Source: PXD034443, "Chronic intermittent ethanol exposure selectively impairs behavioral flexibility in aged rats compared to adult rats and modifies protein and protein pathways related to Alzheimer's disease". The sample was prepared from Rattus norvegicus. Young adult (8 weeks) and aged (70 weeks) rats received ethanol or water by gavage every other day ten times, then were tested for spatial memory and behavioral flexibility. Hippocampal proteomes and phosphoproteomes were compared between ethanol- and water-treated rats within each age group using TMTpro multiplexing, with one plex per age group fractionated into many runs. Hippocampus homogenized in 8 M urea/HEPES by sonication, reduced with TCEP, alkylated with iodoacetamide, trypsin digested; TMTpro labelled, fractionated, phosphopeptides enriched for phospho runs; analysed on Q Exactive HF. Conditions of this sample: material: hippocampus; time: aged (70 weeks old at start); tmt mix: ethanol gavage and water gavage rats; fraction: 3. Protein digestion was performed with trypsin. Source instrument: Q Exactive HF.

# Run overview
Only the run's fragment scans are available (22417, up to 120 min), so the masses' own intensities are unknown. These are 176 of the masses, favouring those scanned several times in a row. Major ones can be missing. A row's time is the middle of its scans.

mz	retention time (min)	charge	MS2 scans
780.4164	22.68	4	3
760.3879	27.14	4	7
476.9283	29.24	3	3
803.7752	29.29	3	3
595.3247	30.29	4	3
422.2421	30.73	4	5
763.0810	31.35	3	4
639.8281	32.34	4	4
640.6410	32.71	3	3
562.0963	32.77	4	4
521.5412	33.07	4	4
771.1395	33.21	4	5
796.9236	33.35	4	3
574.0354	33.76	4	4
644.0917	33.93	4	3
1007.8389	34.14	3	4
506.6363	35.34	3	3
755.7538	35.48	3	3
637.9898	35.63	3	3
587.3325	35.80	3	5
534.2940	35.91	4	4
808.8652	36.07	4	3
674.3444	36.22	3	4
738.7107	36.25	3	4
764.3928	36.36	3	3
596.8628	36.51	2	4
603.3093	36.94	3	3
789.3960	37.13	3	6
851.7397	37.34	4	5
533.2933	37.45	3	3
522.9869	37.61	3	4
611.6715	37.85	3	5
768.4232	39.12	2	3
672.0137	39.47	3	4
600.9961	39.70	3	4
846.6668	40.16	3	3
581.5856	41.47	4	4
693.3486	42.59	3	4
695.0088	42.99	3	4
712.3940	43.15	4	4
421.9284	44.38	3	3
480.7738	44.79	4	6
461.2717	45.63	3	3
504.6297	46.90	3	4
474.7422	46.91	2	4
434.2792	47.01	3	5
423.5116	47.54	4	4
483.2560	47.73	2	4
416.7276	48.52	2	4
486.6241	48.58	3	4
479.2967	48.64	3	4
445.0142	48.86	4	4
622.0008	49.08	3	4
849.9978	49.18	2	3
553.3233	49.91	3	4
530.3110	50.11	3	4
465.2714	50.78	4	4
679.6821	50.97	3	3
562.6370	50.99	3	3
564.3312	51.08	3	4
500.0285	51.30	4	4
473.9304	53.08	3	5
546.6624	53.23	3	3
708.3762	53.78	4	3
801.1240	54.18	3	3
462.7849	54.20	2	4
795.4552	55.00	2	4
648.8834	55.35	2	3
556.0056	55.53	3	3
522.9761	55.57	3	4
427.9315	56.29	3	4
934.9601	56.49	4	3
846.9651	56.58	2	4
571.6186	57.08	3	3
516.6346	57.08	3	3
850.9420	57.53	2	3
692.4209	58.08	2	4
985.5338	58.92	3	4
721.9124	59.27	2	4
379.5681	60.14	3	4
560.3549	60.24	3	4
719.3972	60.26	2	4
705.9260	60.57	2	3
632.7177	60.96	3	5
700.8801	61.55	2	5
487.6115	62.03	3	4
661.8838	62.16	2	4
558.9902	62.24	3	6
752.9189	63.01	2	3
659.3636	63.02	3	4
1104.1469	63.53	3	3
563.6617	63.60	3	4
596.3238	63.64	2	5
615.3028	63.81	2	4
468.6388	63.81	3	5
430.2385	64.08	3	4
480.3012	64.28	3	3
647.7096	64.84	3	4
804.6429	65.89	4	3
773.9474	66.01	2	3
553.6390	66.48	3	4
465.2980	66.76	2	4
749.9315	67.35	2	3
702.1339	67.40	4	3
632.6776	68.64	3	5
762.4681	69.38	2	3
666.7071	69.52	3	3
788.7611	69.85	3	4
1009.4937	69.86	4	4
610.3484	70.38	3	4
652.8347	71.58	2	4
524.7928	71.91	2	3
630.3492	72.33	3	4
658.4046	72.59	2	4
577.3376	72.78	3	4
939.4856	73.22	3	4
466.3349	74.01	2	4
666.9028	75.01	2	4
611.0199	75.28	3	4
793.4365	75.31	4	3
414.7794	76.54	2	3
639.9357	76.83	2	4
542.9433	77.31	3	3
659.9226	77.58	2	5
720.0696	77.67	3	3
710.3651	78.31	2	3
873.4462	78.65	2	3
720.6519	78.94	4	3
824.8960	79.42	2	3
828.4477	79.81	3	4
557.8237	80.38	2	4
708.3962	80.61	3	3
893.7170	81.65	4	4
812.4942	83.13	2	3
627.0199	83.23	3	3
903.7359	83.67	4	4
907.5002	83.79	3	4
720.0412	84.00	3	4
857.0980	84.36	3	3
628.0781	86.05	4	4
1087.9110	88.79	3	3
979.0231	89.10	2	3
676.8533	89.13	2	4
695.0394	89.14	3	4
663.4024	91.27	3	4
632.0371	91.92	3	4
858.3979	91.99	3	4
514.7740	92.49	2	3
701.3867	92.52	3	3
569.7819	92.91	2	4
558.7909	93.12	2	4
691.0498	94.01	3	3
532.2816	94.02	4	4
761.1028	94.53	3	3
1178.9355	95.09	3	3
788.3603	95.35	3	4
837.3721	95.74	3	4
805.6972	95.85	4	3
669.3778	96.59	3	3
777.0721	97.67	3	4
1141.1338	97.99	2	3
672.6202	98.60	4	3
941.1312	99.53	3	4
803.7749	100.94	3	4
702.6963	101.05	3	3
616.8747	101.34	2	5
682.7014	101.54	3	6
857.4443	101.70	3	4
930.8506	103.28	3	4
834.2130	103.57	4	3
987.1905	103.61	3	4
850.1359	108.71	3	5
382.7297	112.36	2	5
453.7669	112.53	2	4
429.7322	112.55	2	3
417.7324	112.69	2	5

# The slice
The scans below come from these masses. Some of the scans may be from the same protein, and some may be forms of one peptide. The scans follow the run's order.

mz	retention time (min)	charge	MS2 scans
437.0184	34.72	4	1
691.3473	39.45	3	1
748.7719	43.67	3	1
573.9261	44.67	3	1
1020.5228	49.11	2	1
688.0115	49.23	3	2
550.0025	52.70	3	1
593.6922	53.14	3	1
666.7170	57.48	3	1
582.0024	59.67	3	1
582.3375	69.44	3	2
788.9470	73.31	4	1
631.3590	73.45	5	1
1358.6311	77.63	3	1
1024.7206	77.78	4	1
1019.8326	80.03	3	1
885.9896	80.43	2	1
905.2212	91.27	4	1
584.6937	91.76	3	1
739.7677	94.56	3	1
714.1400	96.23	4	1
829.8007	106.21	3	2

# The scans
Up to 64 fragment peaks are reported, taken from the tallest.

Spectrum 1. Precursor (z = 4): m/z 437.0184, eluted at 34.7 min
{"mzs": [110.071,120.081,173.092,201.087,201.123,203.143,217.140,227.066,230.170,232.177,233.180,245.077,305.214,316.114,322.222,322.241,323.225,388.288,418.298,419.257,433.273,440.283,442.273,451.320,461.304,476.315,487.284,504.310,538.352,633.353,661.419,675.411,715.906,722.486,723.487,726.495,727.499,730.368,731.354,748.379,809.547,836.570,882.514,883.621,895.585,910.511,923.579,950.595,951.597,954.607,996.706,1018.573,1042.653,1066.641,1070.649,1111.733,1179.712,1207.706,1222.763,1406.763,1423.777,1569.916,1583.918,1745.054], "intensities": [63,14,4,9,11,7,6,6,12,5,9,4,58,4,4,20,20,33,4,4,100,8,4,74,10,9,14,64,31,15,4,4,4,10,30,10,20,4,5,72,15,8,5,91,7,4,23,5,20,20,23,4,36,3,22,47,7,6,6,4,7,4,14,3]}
Fragment matches: 451.320 y1+ +K[TMTpro], 538.352 y2+ +S, 675.411 y3+ +H, 923.579 b3+ +[TMTpro]-EGK[TMTpro], 1070.649 b4+ +F, 1207.706 b5+ +H, 895.585 a3+, 1042.653 a4+, 1179.712 a5+, 1745.054 precursor+, 110.071 H immonium, 120.081 F immonium, 305.214 intact tag
First choice: [TMTpro]-EGK[TMTpro]FHSK[TMTpro] (good)

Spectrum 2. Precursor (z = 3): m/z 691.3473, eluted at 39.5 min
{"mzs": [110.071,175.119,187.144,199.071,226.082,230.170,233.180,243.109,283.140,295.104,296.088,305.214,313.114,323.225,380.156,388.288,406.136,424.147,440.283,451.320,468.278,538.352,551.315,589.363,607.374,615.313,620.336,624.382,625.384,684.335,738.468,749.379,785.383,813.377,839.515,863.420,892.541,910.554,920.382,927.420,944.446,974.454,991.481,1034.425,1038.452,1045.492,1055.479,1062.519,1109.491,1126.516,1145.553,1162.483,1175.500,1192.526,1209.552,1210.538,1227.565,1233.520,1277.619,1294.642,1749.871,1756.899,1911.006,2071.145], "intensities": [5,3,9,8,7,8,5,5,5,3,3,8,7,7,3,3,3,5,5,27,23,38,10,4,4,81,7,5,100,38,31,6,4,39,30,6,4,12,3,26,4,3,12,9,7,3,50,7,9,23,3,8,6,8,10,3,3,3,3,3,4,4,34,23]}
Fragment matches: 451.320 y1+ +K[TMTpro], 538.352 y2+ +S, 625.384 y3+ +S, 738.468 y4+ +I, 839.515 y5+ +T, 910.554 y6+ +A, 468.278 b1+ +[TMTpro]-Y, 920.382 b4+ +M[Dioxidation]C[Carbamidomethyl]E, 1034.425 b5+ +N, 1162.483 b6+ +Q, 1233.520 b7+ +A, 607.374 y3-H2O+, 892.541 y6-H2O+, 440.283 a1+, 305.214 intact tag
First choice: [TMTpro]-YM[Dioxidation]C[Carbamidomethyl]ENQATISSK[TMTpro] (good)

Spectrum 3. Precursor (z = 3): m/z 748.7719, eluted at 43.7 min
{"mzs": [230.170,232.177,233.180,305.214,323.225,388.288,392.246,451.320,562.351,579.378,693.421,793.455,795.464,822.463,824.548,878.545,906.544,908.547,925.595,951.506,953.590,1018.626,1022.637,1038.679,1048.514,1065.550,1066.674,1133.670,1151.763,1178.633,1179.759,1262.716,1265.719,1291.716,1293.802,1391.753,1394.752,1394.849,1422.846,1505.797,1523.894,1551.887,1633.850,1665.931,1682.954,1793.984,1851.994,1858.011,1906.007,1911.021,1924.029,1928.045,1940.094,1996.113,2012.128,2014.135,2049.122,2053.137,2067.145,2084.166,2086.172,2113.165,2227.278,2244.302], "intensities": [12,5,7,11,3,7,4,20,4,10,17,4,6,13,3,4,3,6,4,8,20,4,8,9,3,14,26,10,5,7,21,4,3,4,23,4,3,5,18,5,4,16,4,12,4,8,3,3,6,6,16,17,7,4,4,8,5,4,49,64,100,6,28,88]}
Fragment matches: 451.320 y1+ +K[TMTpro], 579.378 y2+ +Q, 693.421 y3+ +N, 822.463 y4+ +E, 951.506 y5+ +E, 1065.550 y6+ +N, 1178.633 y7+ +L, 1291.716 y8+ +L, 392.246 b1+ +[TMTpro]-S, 824.548 b2+ +K[TMTpro], 953.590 b3+ +E, 1066.674 b4+ +L, 1179.759 b5+ +L, 1293.802 b6+ +N, 1422.846 b7+ +E, 1551.887 b8+ +E, 1665.931 b9+ +N, 1793.984 b10+ +Q, 562.351 y2-NH3+, 1048.514 y6-NH3+, 925.595 a3+, 1038.679 a4+, 1151.763 a5+, 1394.849 a7+, 1523.894 a8+, 2244.302 precursor+, 305.214 intact tag
First choice: [TMTpro]-SK[TMTpro]ELLNEENQK[TMTpro] (firm)

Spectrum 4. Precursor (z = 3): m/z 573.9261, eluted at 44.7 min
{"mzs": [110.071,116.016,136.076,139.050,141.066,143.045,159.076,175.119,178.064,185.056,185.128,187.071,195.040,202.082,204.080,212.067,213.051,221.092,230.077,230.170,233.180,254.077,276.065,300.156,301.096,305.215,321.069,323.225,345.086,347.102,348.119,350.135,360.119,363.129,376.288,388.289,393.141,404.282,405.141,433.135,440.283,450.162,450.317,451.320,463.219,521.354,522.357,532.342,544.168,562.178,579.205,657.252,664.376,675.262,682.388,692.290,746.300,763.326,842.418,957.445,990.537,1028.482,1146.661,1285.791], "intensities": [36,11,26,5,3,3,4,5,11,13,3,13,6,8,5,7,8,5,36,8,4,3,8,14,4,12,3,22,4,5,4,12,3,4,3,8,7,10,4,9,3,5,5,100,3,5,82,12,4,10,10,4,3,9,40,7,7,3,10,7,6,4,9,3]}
Fragment matches: 451.320 y1+ +K[TMTpro], 522.357 y2+ +A, 682.388 y3+ +C[Carbamidomethyl], 842.418 y4+ +C[Carbamidomethyl], 957.445 y5+ +D, 1028.482 y6+ +A, 230.077 b2+ +DN, 393.141 b3+ +Y, 450.162 b4+ +G, 579.205 b5+ +E, 692.290 b6+ +L, 763.326 b7+ +A, 664.376 y3-H2O+, 212.067 b2-H2O+, 213.051 b2-NH3+, 433.135 b4-NH3+, 562.178 b5-NH3+, 675.262 b6-NH3+, 746.300 b7-NH3+, 202.082 a2+, 159.076 int GE-CO, 185.128 int LA, 187.071 int GE, 221.092 int YG, 276.065 int DC[Carbamidomethyl], 300.156 int GEL, 321.069 int C[Carbamidomethyl]C[Carbamidomethyl], 347.102 int ADC[Carbamidomethyl], 350.135 int YGE, 463.219 int YGEL, 136.076 Y immonium, 305.215 intact tag
First choice: DNYGELADC[Carbamidomethyl]C[Carbamidomethyl]AK[TMTpro] (firm)

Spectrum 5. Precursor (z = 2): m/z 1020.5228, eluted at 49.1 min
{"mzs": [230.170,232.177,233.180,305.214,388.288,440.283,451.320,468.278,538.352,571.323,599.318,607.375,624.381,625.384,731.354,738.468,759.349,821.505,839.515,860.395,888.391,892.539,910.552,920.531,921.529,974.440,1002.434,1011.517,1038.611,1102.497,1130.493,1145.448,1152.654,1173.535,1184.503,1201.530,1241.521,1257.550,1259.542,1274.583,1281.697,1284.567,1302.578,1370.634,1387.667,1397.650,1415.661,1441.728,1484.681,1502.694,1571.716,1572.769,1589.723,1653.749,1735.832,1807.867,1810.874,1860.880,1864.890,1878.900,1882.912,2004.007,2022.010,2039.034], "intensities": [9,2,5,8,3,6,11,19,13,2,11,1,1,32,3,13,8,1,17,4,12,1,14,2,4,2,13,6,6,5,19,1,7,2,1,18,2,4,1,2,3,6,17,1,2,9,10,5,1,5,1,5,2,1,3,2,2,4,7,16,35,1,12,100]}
Against scan 2, the neutral mass is about 31.99 Da lighter. Shared peaks include that scan's b1+, y1+, y2+, y3+, y4+, y5+ and y6+. Moved by the same mass: scan 2's b4+ to 888.391, b5+ to 1002.434, b6+ to 1130.493, b7+ to 1201.530.
Fragment matches: 451.320 y1+ +K[TMTpro], 538.352 y2+ +S, 625.384 y3+ +S, 738.468 y4+ +I, 839.515 y5+ +T, 910.552 y6+ +A, 1038.611 y7+ +Q, 1152.654 y8+ +N, 1281.697 y9+ +E, 1441.728 y10+ +C[Carbamidomethyl], 1572.769 y11+ +M, 468.278 b1+ +[TMTpro]-Y, 599.318 b2+ +M, 759.349 b3+ +C[Carbamidomethyl], 888.391 b4+ +E, 1002.434 b5+ +N, 1130.493 b6+ +Q, 1201.530 b7+ +A, 1302.578 b8+ +T, 1415.661 b9+ +I, 1502.694 b10+ +S, 1589.723 b11+ +S, 607.375 y3-H2O+, 821.505 y5-H2O+, 892.539 y6-H2O+, 1184.503 b7-NH3+, 1284.567 b8-H2O+, 1397.650 b9-H2O+, 1484.681 b10-H2O+, 1571.716 b11-H2O+, 440.283 a1+, 571.323 a2+, 731.354 a3+, 860.395 a4+, 974.440 a5+, 1102.497 a6+, 1173.535 a7+, 1274.583 a8+, 1387.667 a9+, 1011.517 precursor-H2O++, 305.214 intact tag
First choice: [TMTpro]-YMC[Carbamidomethyl]ENQATISSK[TMTpro] (firm)

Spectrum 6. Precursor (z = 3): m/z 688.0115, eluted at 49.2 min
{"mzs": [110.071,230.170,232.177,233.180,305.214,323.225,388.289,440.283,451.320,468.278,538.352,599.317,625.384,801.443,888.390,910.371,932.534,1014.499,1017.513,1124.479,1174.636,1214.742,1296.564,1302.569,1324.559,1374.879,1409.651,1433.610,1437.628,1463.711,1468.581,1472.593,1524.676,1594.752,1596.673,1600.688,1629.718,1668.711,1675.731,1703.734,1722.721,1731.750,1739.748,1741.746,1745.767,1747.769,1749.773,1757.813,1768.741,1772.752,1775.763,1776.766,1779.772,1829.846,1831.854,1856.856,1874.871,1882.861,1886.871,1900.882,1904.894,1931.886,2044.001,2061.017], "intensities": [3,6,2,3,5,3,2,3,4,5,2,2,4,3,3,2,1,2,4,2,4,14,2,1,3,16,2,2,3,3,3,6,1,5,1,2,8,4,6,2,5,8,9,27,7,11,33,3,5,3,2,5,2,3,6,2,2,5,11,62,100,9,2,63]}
Fragment matches: none
First choice: no peptide assigned

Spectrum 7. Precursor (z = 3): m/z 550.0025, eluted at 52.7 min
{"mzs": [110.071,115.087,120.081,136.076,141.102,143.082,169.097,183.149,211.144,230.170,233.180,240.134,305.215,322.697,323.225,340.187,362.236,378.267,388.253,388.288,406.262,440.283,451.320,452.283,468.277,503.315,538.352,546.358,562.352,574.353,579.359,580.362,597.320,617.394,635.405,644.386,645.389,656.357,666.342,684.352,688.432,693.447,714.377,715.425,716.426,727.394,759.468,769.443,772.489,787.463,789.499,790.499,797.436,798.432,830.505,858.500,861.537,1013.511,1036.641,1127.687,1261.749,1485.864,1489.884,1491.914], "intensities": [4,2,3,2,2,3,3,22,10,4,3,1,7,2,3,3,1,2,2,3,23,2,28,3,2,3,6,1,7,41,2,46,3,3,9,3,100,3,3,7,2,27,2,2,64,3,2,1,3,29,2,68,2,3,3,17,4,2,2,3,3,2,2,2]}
Fragment matches: 451.320 y1+ +K[TMTpro], 580.362 y2+ +E, 693.447 y3+ +L, 790.499 y4+ +P, 861.537 y5+ +A, 406.262 b1+ +[TMTpro]-T, 503.315 b2+ +P, 574.353 b3+ +A, 645.389 b4+ +A, 716.426 b5+ +A, 787.463 b6+ +A, 858.500 b7+ +A, 562.352 y2-H2O+, 772.489 y4-H2O+, 378.267 a1+, 546.358 a3+, 617.394 a4+, 688.432 a5+, 759.468 a6+, 830.505 a7+, 115.087 int AA-CO, 141.102 int PA-CO, 143.082 int AA, 169.097 int PA, 183.149 int PL-CO, 211.144 int PL, 240.134 int PAA, 340.187 int PLE, 305.215 intact tag
First choice: [TMTpro]-TPAAAAAPLEK[TMTpro] (firm)

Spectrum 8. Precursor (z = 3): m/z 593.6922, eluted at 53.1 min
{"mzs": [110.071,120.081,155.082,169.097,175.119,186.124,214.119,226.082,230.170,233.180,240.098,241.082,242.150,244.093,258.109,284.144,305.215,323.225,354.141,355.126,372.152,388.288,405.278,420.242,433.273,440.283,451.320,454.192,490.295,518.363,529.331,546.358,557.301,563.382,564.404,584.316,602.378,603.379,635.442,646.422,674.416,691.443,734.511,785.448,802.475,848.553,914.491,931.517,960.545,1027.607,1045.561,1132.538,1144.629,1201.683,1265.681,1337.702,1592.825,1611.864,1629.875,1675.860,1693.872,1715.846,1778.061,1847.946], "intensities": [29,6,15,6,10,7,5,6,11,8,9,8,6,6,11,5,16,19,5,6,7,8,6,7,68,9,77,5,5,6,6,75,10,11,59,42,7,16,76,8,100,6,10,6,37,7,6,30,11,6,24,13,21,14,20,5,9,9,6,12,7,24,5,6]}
Fragment matches: 451.320 y1+ +K[TMTpro], 564.404 y2+ +L, 635.442 y3+ +A, 734.511 y4+ +V, 848.553 y5+ +N, 433.273 b1+ +[TMTpro]-Q, 546.358 b2+ +L, 674.416 b3+ +Q, 802.475 b4+ +Q, 931.517 b5+ +E, 1045.561 b6+ +N, 1144.629 b7+ +V, 529.331 b2-NH3+, 785.448 b4-NH3+, 914.491 b5-NH3+, 405.278 a1+, 518.363 a2+, 646.422 a3+, 186.124 int NV-CO, 214.119 int NV, 226.082 int EN-H2O, 240.098 int QE-H2O, 242.150 int LQ, 244.093 int EN, 258.109 int QE, 354.141 int QEN-H2O, 372.152 int QEN, 305.215 intact tag
First choice: [TMTpro]-QLQQENVALK[TMTpro] (firm)

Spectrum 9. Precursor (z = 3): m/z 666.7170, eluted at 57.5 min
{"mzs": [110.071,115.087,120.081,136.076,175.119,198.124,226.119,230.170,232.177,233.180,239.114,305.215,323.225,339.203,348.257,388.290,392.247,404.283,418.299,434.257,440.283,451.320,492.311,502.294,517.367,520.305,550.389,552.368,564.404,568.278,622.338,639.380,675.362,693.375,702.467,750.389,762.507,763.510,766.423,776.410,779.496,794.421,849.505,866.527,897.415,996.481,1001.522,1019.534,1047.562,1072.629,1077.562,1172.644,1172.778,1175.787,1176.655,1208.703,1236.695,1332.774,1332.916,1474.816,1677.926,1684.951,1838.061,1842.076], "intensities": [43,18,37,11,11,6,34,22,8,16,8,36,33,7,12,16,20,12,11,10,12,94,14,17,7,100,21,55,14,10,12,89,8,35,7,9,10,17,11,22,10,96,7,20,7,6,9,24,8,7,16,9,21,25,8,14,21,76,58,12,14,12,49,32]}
Fragment matches: 451.320 y1+ +K[TMTpro], 552.368 y2+ +T, 779.496 y4+ +NL, 866.527 y5+ +S, 434.257 b1+ +[TMTpro]-E, 622.338 b3+ +TS, 693.375 b4+ +A, 794.421 b5+ +T, 1019.534 b7+ +PQ, 849.505 y5-NH3+, 675.362 b4-H2O+, 776.410 b5-H2O+, 1001.522 b7-H2O+, 766.423 a5+, 339.203 int PQI, 305.215 intact tag
First choice: [TMTpro]-ETSATPQISNLTK[TMTpro] (firm)

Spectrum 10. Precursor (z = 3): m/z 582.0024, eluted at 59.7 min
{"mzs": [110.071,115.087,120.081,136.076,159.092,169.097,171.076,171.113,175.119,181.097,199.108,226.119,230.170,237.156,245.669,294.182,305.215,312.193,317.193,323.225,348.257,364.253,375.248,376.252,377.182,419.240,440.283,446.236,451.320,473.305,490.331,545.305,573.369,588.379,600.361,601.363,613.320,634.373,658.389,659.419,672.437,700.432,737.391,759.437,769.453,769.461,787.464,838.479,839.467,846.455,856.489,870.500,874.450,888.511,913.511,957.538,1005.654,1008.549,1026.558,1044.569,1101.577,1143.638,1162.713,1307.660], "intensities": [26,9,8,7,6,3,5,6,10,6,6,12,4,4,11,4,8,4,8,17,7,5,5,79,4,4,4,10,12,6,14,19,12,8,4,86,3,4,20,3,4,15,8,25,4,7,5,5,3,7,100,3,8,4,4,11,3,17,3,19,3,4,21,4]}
Fragment matches: 175.119 y1+ +R, 317.193 y3+ +AA, 446.236 y4+ +E, 545.305 y5+ +V, 658.389 y6+ +L, 759.437 y7+ +T, 856.489 y8+ +P, 957.538 y9+ +T, 1044.569 y10+ +S, 1143.638 y11+ +V, 376.252 b1+ +[TMTpro]-A, 473.305 b2+ +P, 601.363 b3+ +Q, 700.432 b4+ +V, 787.464 b5+ +S, 888.511 b6+ +T, 838.479 y8-H2O+, 839.467 y8-NH3+, 1026.558 y10-H2O+, 769.453 b5-H2O+, 870.500 b6-H2O+, 348.257 a1+, 573.369 a3+, 672.437 a4+, 171.113 int TP-CO, 181.097 int TP-H2O, 199.108 int TP, 226.119 int PQ, 294.182 int PTL-H2O, 312.193 int PTL, 305.215 intact tag
First choice: [TMTpro]-APQVSTPTLVEAAR (firm)

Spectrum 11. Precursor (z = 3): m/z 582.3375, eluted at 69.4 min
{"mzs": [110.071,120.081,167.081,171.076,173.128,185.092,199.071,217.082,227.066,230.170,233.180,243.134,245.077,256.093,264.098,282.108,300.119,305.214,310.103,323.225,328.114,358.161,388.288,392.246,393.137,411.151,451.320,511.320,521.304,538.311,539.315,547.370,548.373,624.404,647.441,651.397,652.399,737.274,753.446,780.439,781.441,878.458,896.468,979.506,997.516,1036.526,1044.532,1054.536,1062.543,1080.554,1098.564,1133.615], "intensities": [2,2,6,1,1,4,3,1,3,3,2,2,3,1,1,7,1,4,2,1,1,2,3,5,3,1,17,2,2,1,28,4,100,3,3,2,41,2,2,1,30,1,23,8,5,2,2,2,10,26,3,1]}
Fragment matches: 451.320 y1+ +K[TMTpro], 548.373 y2+ +P, 647.441 y3+ +V, 392.246 b1+ +[TMTpro]-S, 539.315 b2+ +F, 652.399 b3+ +L, 781.441 b4+ +E, 896.468 b5+ +D, 997.516 b6+ +T, 1098.564 b7+ +T, 521.304 b2-H2O+, 878.458 b5-H2O+, 979.506 b6-H2O+, 1080.554 b7-H2O+, 511.320 a2+, 624.404 a3+, 753.446 a4+, 199.071 int DT-H2O, 217.082 int DT, 227.066 int ED-H2O, 243.134 int LE, 245.077 int ED, 358.161 int LED, 120.081 F immonium, 305.214 intact tag
First choice: [TMTpro]-SFLEDTTVPK[TMTpro] (firm)

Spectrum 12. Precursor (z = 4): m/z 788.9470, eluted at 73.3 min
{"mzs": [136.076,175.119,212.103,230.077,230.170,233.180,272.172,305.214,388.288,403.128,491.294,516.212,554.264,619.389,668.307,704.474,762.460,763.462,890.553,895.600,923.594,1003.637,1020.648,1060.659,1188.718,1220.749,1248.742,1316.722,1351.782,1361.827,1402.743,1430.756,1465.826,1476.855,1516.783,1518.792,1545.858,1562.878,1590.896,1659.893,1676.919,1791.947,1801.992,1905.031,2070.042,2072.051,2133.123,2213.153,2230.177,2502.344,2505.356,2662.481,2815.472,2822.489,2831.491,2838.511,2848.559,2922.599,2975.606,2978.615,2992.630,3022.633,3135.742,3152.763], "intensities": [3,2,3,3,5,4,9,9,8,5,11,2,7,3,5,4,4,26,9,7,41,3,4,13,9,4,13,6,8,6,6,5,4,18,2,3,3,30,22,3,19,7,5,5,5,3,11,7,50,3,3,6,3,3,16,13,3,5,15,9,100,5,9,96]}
Fragment matches: 175.119 y1+ +R, 272.172 y2+ +P, 704.474 y3+ +K[TMTpro], 890.553 y4+ +W, 1003.637 y5+ +I, 1060.659 y6+ +G, 1188.718 y7+ +Q, 1351.782 y8+ +Y, 1465.826 y9+ +N, 1562.878 y10+ +P, 1676.919 y11+ +N, 1791.947 y12+ +D, 1905.031 y13+ +I, 2133.123 y15+ +PM, 2230.177 y16+ +P, 2662.481 y17+ +K[TMTpro], 491.294 b1+ +[TMTpro]-W, 923.594 b2+ +K[TMTpro], 1020.648 b3+ +P, 1248.742 b5+ +PM, 1361.827 b6+ +I, 1476.855 b7+ +D, 1590.896 b8+ +N, 1801.992 b10+ +PN, 1545.858 y10-NH3+, 1659.893 y11-NH3+, 2213.153 y16-NH3+, 895.600 a2+, 1220.749 a5+, 3152.763 precursor+, 212.103 int NP, 230.077 int DN, 554.264 int PPMID, 619.389 int WK[TMTpro], 668.307 int PPMIDN, 136.076 Y immonium, 305.214 intact tag
First choice: [TMTpro]-WK[TMTpro]PPMIDNPNYQGIWK[TMTpro]PR (firm)

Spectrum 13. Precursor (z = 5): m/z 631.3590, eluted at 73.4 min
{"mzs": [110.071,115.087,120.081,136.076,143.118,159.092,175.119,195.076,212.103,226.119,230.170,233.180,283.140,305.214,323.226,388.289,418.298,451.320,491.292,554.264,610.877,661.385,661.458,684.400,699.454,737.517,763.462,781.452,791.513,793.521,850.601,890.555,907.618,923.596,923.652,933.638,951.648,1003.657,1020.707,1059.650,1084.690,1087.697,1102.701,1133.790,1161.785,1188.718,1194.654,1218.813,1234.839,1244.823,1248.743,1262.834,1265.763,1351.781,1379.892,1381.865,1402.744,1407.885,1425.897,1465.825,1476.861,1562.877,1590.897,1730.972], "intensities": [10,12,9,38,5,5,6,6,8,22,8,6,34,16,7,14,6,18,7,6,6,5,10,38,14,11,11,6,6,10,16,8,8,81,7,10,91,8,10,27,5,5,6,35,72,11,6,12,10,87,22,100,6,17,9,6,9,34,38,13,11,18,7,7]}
The same neutral mass as scan 12, in a different charge state and at about the same time. Recurring here: scan 12's b7+, b8+, y1+, y4+, y7+, y8+, y9+ and y10+.
Fragment matches: 175.119 y1+ +R, 890.555 y4+ +WK[TMTpro]P, 1188.718 y7+ +QGI, 1351.781 y8+ +Y, 1465.825 y9+ +N, 1562.877 y10+ +P, 491.292 b1+ +[TMTpro]-W, 923.596 b2+ +K[TMTpro], 1248.743 b5+ +PPM, 1476.861 b7+ +ID, 1590.897 b8+ +N, 554.264 int PPMID, 136.076 Y immonium, 159.092 W immonium, 305.214 intact tag
First choice: [TMTpro]-WK[TMTpro]PPMIDNPNYQGIWK[TMTpro]PR (firm)

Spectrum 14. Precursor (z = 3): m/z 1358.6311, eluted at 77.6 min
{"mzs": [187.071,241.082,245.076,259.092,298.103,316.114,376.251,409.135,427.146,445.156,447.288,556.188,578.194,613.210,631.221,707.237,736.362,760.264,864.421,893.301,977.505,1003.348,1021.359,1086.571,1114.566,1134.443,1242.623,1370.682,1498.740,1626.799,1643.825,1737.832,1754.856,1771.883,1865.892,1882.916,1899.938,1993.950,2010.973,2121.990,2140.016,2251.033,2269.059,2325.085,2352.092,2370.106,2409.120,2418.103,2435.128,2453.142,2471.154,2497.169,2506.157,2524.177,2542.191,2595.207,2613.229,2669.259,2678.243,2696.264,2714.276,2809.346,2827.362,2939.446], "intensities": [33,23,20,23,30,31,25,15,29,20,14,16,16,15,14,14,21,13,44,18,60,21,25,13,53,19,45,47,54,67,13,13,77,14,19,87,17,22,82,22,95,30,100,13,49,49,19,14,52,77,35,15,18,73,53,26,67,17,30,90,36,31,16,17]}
Fragment matches: 578.194 y5+, 707.237 y6+ +E, 893.301 y8+ +GE, 1021.359 y9+ +Q, 1134.443 y10+ +L, 376.251 b1+ +[TMTpro]-A, 447.288 b2+ +A, 736.362 b4+ +C[Carbamidomethyl]E, 864.421 b5+ +Q, 977.505 b6+ +L, 1114.566 b7+ +H, 1242.623 b8+ +Q, 1370.682 b9+ +Q, 1498.740 b10+ +Q, 1626.799 b11+ +Q, 1754.856 b12+ +Q, 1882.916 b13+ +Q, 2010.973 b14+ +Q, 2140.016 b15+ +E, 2269.059 b16+ +E, 2370.106 b17+ +T, 2471.154 b18+ +T, 2542.191 b19+ +A, 2613.229 b20+ +A, 2714.276 b21+ +T, 2827.362 b22+ +L, 245.076 y2-H2O+, 1003.348 y9-H2O+, 1737.832 b12-NH3+, 1865.892 b13-NH3+, 1993.950 b14-NH3+, 2121.990 b15-H2O+, 2251.033 b16-H2O+, 2352.092 b17-H2O+, 2453.142 b18-H2O+, 2524.177 b19-H2O+, 2595.207 b20-H2O+, 2696.264 b21-H2O+, 2809.346 b22-H2O+, 1086.571 a7+, 187.071 int GE, 241.082 int EE-H2O, 259.092 int EE, 298.103 int GEE-H2O, 316.114 int GEE, 445.156 int GEEE
First choice: [TMTpro]-AAC[Carbamidomethyl]EQLHQQQQQQQEETTAATLLLQGEEEGEED (firm)

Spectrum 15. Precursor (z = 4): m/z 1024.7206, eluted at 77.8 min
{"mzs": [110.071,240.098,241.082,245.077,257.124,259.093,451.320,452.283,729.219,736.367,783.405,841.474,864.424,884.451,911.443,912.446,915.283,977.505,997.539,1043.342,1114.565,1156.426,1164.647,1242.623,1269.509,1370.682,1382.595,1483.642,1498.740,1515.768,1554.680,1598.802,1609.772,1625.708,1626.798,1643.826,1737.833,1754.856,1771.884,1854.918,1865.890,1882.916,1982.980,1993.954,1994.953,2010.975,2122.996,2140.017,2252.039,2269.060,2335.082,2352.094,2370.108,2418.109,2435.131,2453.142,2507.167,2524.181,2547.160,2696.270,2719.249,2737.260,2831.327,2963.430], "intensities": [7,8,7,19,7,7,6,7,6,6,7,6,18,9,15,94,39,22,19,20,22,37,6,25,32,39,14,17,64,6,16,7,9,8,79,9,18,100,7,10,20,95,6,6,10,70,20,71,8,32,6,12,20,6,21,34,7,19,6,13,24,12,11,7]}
Against scan 14, this peptide measures about 21.98 Da heavier. Recurring here: that scan's b10+, b11+, b12+, b13+, b14+, b15+, b16+ and b17+. Shifted by that mass: scan 14's y6+ to 729.219, y8+ to 915.283, y9+ to 1043.342, y10+ to 1156.426.
Fragment matches: 729.219 y6+, 915.283 y8+ +GE, 1043.342 y9+ +Q, 1156.426 y10+ +L, 1269.509 y11+ +L, 1382.595 y12+ +L, 1483.642 y13+ +T, 1554.680 y14+ +A, 1625.708 y15+ +A, 736.367 b4+, 864.424 b5+ +Q, 977.505 b6+ +L, 1114.565 b7+ +H, 1242.623 b8+ +Q, 1370.682 b9+ +Q, 1498.740 b10+ +Q, 1626.798 b11+ +Q, 1754.856 b12+ +Q, 1882.916 b13+ +Q, 2010.975 b14+ +Q, 2140.017 b15+ +E, 2269.060 b16+ +E, 2370.108 b17+ +T, 245.077 y2-H2O+, 1609.772 b11-NH3+, 1737.833 b12-NH3+, 1865.890 b13-NH3+, 1993.954 b14-NH3+, 2122.996 b15-NH3+, 2252.039 b16-NH3+, 2352.094 b17-H2O+, 2453.142 b18-H2O+, 2524.181 b19-H2O+, 2696.270 b21-H2O+, 1598.802 a11+, 1854.918 a13+, 1982.980 a14+, 241.082 int EE-H2O, 257.124 int QQ, 259.093 int EE, 110.071 H immonium, 1994.953 b14-NH3+ isotope
First choice: [TMTpro]-AAC[Carbamidomethyl]EQLHQQQQQQQEETTAATLLLQGEEEGEED, carrying a sodium ion in place of a proton (+21.982 Da) at an undetermined site (good)

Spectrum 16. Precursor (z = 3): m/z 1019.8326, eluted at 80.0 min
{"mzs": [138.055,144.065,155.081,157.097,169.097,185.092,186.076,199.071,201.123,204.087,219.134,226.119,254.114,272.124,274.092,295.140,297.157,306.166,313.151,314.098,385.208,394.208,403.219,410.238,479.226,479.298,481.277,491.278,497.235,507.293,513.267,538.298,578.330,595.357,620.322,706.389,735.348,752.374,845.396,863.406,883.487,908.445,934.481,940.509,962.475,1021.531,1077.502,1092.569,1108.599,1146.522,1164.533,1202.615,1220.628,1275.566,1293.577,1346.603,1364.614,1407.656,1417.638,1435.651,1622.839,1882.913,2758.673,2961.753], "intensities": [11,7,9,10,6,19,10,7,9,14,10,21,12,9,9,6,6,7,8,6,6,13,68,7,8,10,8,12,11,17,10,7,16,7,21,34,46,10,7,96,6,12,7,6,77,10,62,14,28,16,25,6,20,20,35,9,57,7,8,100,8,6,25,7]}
Fragment matches: 219.134 y2+ +SL, 306.166 y3+ +S, 403.219 y4+ +P, 883.487 y9+, 940.509 y10+ +G, 1108.599 y12+ +PA, 1622.839 y18+, 491.278 b2+ +[TMTpro]-GE, 620.322 b3+ +E, 735.348 b4+ +D, 863.406 b5+ +Q, 962.475 b6+ +V, 1077.502 b7+ +D, 1164.533 b8+ +S, 1293.577 b9+ +E, 1364.614 b10+ +A, 1435.651 b11+ +A, 201.123 y2-H2O+, 385.208 y4-H2O+, 513.267 y5-H2O+, 845.396 b5-H2O+, 1146.522 b8-H2O+, 1275.566 b9-H2O+, 1346.603 b10-H2O+, 1417.638 b11-H2O+, 934.481 a6+, 1407.656 a11+, 155.081 int PG, 157.097 int PS-CO, 169.097 int AP, 185.092 int PS, 226.119 int QP, 254.114 int EAA-H2O, 272.124 int EAA, 295.140 int QPS-H2O, 297.157 int AQP, 313.151 int QPS, 394.208 int PAGPA, 410.238 int LAQP, 481.277 int PALAQ, 507.293 int PAGPAL, 578.330 int PALAQP
First choice: [TMTpro]-GEEDQVDSEAAPGASTTPAGPALAQPSSL (firm)

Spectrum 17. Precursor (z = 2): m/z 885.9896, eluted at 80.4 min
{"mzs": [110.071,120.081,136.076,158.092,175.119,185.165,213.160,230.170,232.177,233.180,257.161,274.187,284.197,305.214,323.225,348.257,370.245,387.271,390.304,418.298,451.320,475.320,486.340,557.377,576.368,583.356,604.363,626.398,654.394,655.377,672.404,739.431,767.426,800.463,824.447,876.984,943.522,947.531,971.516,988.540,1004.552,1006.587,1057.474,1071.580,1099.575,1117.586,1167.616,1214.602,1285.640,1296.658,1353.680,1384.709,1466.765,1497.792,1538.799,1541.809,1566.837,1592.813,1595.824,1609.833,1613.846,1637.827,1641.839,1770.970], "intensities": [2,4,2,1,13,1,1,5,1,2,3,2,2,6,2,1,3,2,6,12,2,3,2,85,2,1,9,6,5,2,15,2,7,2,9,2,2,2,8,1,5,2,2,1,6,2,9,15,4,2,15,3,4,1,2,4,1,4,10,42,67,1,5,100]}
Fragment matches: 175.119 y1+ +R, 274.187 y2+ +V, 387.271 y3+ +L, 486.340 y4+ +V, 557.377 y5+ +A, 672.404 y6+ +N[Deamidated], 800.463 y7+ +Q, 947.531 y8+ +F, 1004.552 y9+ +G, 1167.616 y10+ +Y, 1296.658 y11+ +E, 1353.680 y12+ +G, 418.298 b1+ +[TMTpro]-L, 475.320 b2+ +G, 604.363 b3+ +E, 767.426 b4+ +Y, 824.447 b5+ +G, 971.516 b6+ +F, 1099.575 b7+ +Q, 1214.602 b8+ +N[Deamidated], 1285.640 b9+ +A, 1384.709 b10+ +V, 1497.792 b11+ +L, 158.092 y1-NH3+, 257.161 y2-NH3+, 370.245 y3-NH3+, 655.377 y6-NH3+, 390.304 a1+, 576.368 a3+, 739.431 a4+, 943.522 a6+, 1071.580 a7+, 876.984 precursor-H2O++, 1770.970 precursor+, 185.165 int VL-CO, 213.160 int VL, 284.197 int AVL, 120.081 F immonium, 136.076 Y immonium, 305.214 intact tag
First choice: [TMTpro]-LGEYGFQN[Deamidated]AVLVR (firm)

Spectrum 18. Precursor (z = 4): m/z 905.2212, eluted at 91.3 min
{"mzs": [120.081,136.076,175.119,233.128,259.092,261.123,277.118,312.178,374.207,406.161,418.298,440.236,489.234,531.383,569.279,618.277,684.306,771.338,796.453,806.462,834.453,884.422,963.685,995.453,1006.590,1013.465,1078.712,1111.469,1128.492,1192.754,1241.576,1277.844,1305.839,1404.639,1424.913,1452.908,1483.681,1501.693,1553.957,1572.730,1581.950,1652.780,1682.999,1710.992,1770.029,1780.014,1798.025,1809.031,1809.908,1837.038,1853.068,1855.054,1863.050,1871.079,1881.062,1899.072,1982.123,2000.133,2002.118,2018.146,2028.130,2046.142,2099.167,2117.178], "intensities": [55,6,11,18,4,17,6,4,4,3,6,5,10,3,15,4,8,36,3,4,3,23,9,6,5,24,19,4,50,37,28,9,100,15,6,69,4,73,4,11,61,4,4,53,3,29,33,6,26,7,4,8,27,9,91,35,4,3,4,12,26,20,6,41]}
Fragment matches: 175.119 y1+ +R, 312.178 y2+ +H, 440.236 y3+ +Q, 569.279 y4+ +E, 684.306 y5+ +D, 771.338 y6+ +S, 884.422 y7+ +L, 1013.465 y8+ +E, 1128.492 y9+ +D, 1241.576 y10+ +I, 1404.639 y11+ +Y, 1501.693 y12+ +P, 1572.730 y13+ +A, 418.298 b1+ +[TMTpro]-L, 531.383 b2+ +I, 963.685 b3+ +K[TMTpro], 1078.712 b4+ +D, 1192.754 b5+ +N, 1305.839 b6+ +L, 1452.908 b7+ +F, 1581.950 b8+ +E, 1710.992 b9+ +E, 1798.025 b10+ +S, 1899.072 b11+ +T, 2046.142 b12+ +F, 2117.178 b13+ +A, 995.453 y8-H2O+, 1111.469 y9-NH3+, 1483.681 y12-H2O+, 1780.014 b10-H2O+, 1881.062 b11-H2O+, 2028.130 b12-H2O+, 2099.167 b13-H2O+, 1277.844 a6+, 1424.913 a7+, 1553.957 a8+, 1682.999 a9+, 1770.029 a10+, 1871.079 a11+, 2018.146 a12+, 233.128 int PY-CO, 259.092 int EE, 261.123 int PY, 277.118 int FE, 374.207 int PYI, 406.161 int FEE, 489.234 int PYID, 618.277 int PYIDE, 120.081 F immonium, 136.076 Y immonium
First choice: [TMTpro]-LIK[TMTpro]DNLFEESTFAPYIDELSDEQHR (firm)

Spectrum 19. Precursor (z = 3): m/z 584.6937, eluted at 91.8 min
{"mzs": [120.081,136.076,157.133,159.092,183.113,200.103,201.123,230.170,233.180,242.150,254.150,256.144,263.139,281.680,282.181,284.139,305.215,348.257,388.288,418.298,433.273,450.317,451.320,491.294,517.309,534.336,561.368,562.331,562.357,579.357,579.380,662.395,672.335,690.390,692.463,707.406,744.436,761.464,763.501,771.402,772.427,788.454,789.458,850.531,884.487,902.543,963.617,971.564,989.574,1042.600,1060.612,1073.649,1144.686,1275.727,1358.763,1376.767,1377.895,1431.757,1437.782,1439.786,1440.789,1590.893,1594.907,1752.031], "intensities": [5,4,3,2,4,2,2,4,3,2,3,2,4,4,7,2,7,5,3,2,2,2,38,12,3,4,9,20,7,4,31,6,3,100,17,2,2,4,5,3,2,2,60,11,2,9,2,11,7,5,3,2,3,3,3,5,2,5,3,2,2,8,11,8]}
Fragment matches: 451.320 y1+ +K[TMTpro], 579.380 y2+ +Q, 692.463 y3+ +L, 763.501 y4+ +A, 850.531 y5+ +S, 963.617 y6+ +L, 491.294 b1+ +[TMTpro]-W, 562.331 b2+ +A, 690.390 b3+ +Q, 789.458 b4+ +V, 902.543 b5+ +L, 989.574 b6+ +S, 1060.612 b7+ +A, 561.368 y2-H2O+, 562.357 y2-NH3+, 281.680 y2-NH3++, 772.427 b4-NH3+, 971.564 b6-H2O+, 1042.600 b7-H2O+, 534.336 a2+, 662.395 a3+, 761.464 a4+, 183.113 int LS-H2O, 200.103 int AQ, 201.123 int LS, 242.150 int LQ, 159.092 W immonium, 305.215 intact tag
First choice: [TMTpro]-WAQVLSALQK[TMTpro] (firm)

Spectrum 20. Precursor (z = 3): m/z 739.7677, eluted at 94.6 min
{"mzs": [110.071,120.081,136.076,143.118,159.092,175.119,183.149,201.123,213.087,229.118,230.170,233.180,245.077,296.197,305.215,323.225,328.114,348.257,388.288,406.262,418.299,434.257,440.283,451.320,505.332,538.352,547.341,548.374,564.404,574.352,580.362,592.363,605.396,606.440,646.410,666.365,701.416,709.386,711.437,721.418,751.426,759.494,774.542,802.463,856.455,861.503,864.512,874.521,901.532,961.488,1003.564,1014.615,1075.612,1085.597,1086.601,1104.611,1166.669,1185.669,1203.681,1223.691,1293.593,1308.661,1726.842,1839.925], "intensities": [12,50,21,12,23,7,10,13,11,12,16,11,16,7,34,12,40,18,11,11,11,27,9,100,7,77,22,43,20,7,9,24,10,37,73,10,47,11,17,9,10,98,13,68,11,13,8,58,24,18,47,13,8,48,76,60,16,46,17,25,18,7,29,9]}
Fragment matches: 451.320 y1+ +K[TMTpro], 538.352 y2+ +S, 701.416 y3+ +Y, 802.463 y4+ +T, 901.532 y5+ +V, 1014.615 y6+ +L, 418.299 b1+ +[TMTpro]-L, 547.341 b2+ +E, 646.410 b3+ +V, 759.494 b4+ +I, 874.521 b5+ +D, 1003.564 b6+ +E, 1104.611 b7+ +T, 1203.681 b8+ +V, 1086.601 b7-H2O+, 1185.669 b8-H2O+, 201.123 int TV, 229.118 int EV, 245.077 int DE, 136.076 Y immonium, 305.215 intact tag
First choice: [TMTpro]-LEVIDETVLVTYSK[TMTpro] (firm)

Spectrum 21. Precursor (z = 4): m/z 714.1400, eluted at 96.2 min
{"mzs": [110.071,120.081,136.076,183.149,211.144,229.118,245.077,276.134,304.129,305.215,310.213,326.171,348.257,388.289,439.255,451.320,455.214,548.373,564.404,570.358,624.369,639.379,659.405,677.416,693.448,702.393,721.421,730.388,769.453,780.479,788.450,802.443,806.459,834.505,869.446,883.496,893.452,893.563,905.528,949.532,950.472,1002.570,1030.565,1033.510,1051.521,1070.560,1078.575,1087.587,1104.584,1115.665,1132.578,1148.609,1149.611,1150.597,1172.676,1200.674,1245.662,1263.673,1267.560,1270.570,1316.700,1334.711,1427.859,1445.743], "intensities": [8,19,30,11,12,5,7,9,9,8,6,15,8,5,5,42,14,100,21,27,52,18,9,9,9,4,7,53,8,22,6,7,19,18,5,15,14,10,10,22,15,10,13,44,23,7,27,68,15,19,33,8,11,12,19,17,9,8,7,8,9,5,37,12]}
Fragment matches: 451.320 y1+ +K[TMTpro], 548.373 y2+ +P, 677.416 y3+ +E, 806.459 y4+ +E, 905.528 y5+ +V, 1115.665 y7+ +PL, 570.358 b3+ +[TMTpro]-PPA, 730.388 b4+ +C[Carbamidomethyl], 893.452 b5+ +Y, 950.472 b6+ +G, 1051.521 b7+ +T, 1150.597 b8+ +V, 1263.673 b9+ +L, 1334.711 b10+ +A, 659.405 y3-H2O+, 788.450 y4-H2O+, 1033.510 b7-H2O+, 1132.578 b8-H2O+, 1245.662 b9-H2O+, 1316.700 b10-H2O+, 1445.743 b11-H2O+, 702.393 a4+, 183.149 int PL-CO, 211.144 int PL, 229.118 int VE, 276.134 int FQ, 310.213 int PLV, 439.255 int PLVE, 455.214 int VEEP, 120.081 F immonium, 136.076 Y immonium, 305.215 intact tag
First choice: [TMTpro]-PPAC[Carbamidomethyl]YGTVLAEFQPLVEEPK[TMTpro] (firm)

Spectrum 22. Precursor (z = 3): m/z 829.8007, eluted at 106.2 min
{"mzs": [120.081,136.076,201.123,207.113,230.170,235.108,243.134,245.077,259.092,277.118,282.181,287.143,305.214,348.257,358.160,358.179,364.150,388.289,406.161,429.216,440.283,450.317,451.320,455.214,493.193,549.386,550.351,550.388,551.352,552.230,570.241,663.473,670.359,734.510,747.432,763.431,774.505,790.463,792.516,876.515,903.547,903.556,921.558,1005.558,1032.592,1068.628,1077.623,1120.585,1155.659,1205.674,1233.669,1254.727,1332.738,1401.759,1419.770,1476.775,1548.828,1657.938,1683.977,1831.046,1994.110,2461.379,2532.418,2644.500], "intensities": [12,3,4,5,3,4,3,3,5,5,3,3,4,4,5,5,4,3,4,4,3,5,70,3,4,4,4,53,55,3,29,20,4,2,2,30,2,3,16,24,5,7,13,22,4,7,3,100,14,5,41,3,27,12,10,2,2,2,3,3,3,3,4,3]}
Fragment matches: 451.320 y1+ +K[TMTpro], 550.388 y2+ +V, 663.473 y3+ +L, 792.516 y4+ +E, 921.558 y5+ +E, 1068.628 y6+ +F, 1155.659 y7+ +S, 1254.727 y8+ +V, 551.352 b2+ +[TMTpro]-FV, 763.431 b4+ +PD, 876.515 b5+ +L, 1005.558 b6+ +E, 1120.585 b7+ +D, 1233.669 b8+ +I, 1332.738 b9+ +V, 1419.770 b10+ +S, 774.505 y4-H2O+, 903.547 y5-H2O+, 1401.759 b10-H2O+, 1548.828 b11-H2O+, 1205.674 a8+, 207.113 int SF-CO, 235.108 int SF, 243.134 int LE, 245.077 int ED, 259.092 int EE, 277.118 int FE, 358.160 int DLE, 364.150 int SFE, 406.161 int FEE, 455.214 int PDLE, 493.193 int SFEE, 570.241 int PDLED, 120.081 F immonium, 305.214 intact tag
First choice: [TMTpro]-FVPDLEDIVSFEELVK[TMTpro] (firm)

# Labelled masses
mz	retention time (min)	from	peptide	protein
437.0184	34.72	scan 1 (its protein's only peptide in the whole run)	[TMTpro]-EGK[TMTpro]FHSK[TMTpro]	Rbm34-ps1 (rests on one peptide)
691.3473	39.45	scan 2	[TMTpro]-YM[Dioxidation]C[Carbamidomethyl]ENQATISSK[TMTpro]	Alb
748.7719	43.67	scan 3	[TMTpro]-SK[TMTpro]ELLNEENQK[TMTpro]	Clip1
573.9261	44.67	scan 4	DNYGELADC[Carbamidomethyl]C[Carbamidomethyl]AK[TMTpro]	Alb
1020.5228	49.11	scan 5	[TMTpro]-YMC[Carbamidomethyl]ENQATISSK[TMTpro]	Alb
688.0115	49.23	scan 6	unlabelled	-
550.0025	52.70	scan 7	[TMTpro]-TPAAAAAPLEK[TMTpro]	Clip1
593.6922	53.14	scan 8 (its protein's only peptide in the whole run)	[TMTpro]-QLQQENVALK[TMTpro]	Golga1 (rests on one peptide)
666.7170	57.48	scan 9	[TMTpro]-ETSATPQISNLTK[TMTpro]	Clip1
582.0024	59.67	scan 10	[TMTpro]-APQVSTPTLVEAAR	Alb
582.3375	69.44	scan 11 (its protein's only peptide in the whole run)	[TMTpro]-SFLEDTTVPK[TMTpro]	Rabl6 (rests on one peptide)
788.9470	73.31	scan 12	[TMTpro]-WK[TMTpro]PPMIDNPNYQGIWK[TMTpro]PR	Canx
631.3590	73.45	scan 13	[TMTpro]-WK[TMTpro]PPMIDNPNYQGIWK[TMTpro]PR	Canx
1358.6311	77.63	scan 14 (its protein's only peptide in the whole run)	[TMTpro]-AAC[Carbamidomethyl]EQLHQQQQQQQEETTAATLLLQGEEEGEED	RCG49429 (A6J305) (rests on one peptide)
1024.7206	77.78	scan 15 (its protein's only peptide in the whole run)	[TMTpro]-AAC[Carbamidomethyl]EQLHQQQQQQQEETTAATLLLQGEEEGEED plus a sodium ion in place of a proton (+21.982 Da), site not determined	RCG49429 (A6J305) (rests on one peptide)
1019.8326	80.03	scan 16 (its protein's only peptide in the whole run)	[TMTpro]-GEEDQVDSEAAPGASTTPAGPALAQPSSL	Slc25a29 (rests on one peptide)
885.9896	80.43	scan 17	[TMTpro]-LGEYGFQN[Deamidated]AVLVR	Alb
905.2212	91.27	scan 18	[TMTpro]-LIK[TMTpro]DNLFEESTFAPYIDELSDEQHR	Rtn1
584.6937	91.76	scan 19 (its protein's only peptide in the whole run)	[TMTpro]-WAQVLSALQK[TMTpro]	Tbc1d14 (rests on one peptide)
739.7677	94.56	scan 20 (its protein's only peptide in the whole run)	[TMTpro]-LEVIDETVLVTYSK[TMTpro]	Igf2r (rests on one peptide)
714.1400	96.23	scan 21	[TMTpro]-PPAC[Carbamidomethyl]YGTVLAEFQPLVEEPK[TMTpro]	Alb
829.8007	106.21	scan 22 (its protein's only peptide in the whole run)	[TMTpro]-FVPDLEDIVSFEELVK[TMTpro]	Washc4 (rests on one peptide)

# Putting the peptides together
- Scans 2, 4, 5, 10, 17 and 21: 5 peptides of Albumin (Alb, P02770). These scans cover residues 106-117, 287-298, 390-409, 422-434 and 439-452 of its 608 residues.
- Scans 3, 7 and 9: 3 peptides of CAP-Gly domain-containing linker protein 1 (Clip1, Q9JK25). These scans cover residues 25-35, 177-189 and 1013-1023 of its 1320 residues.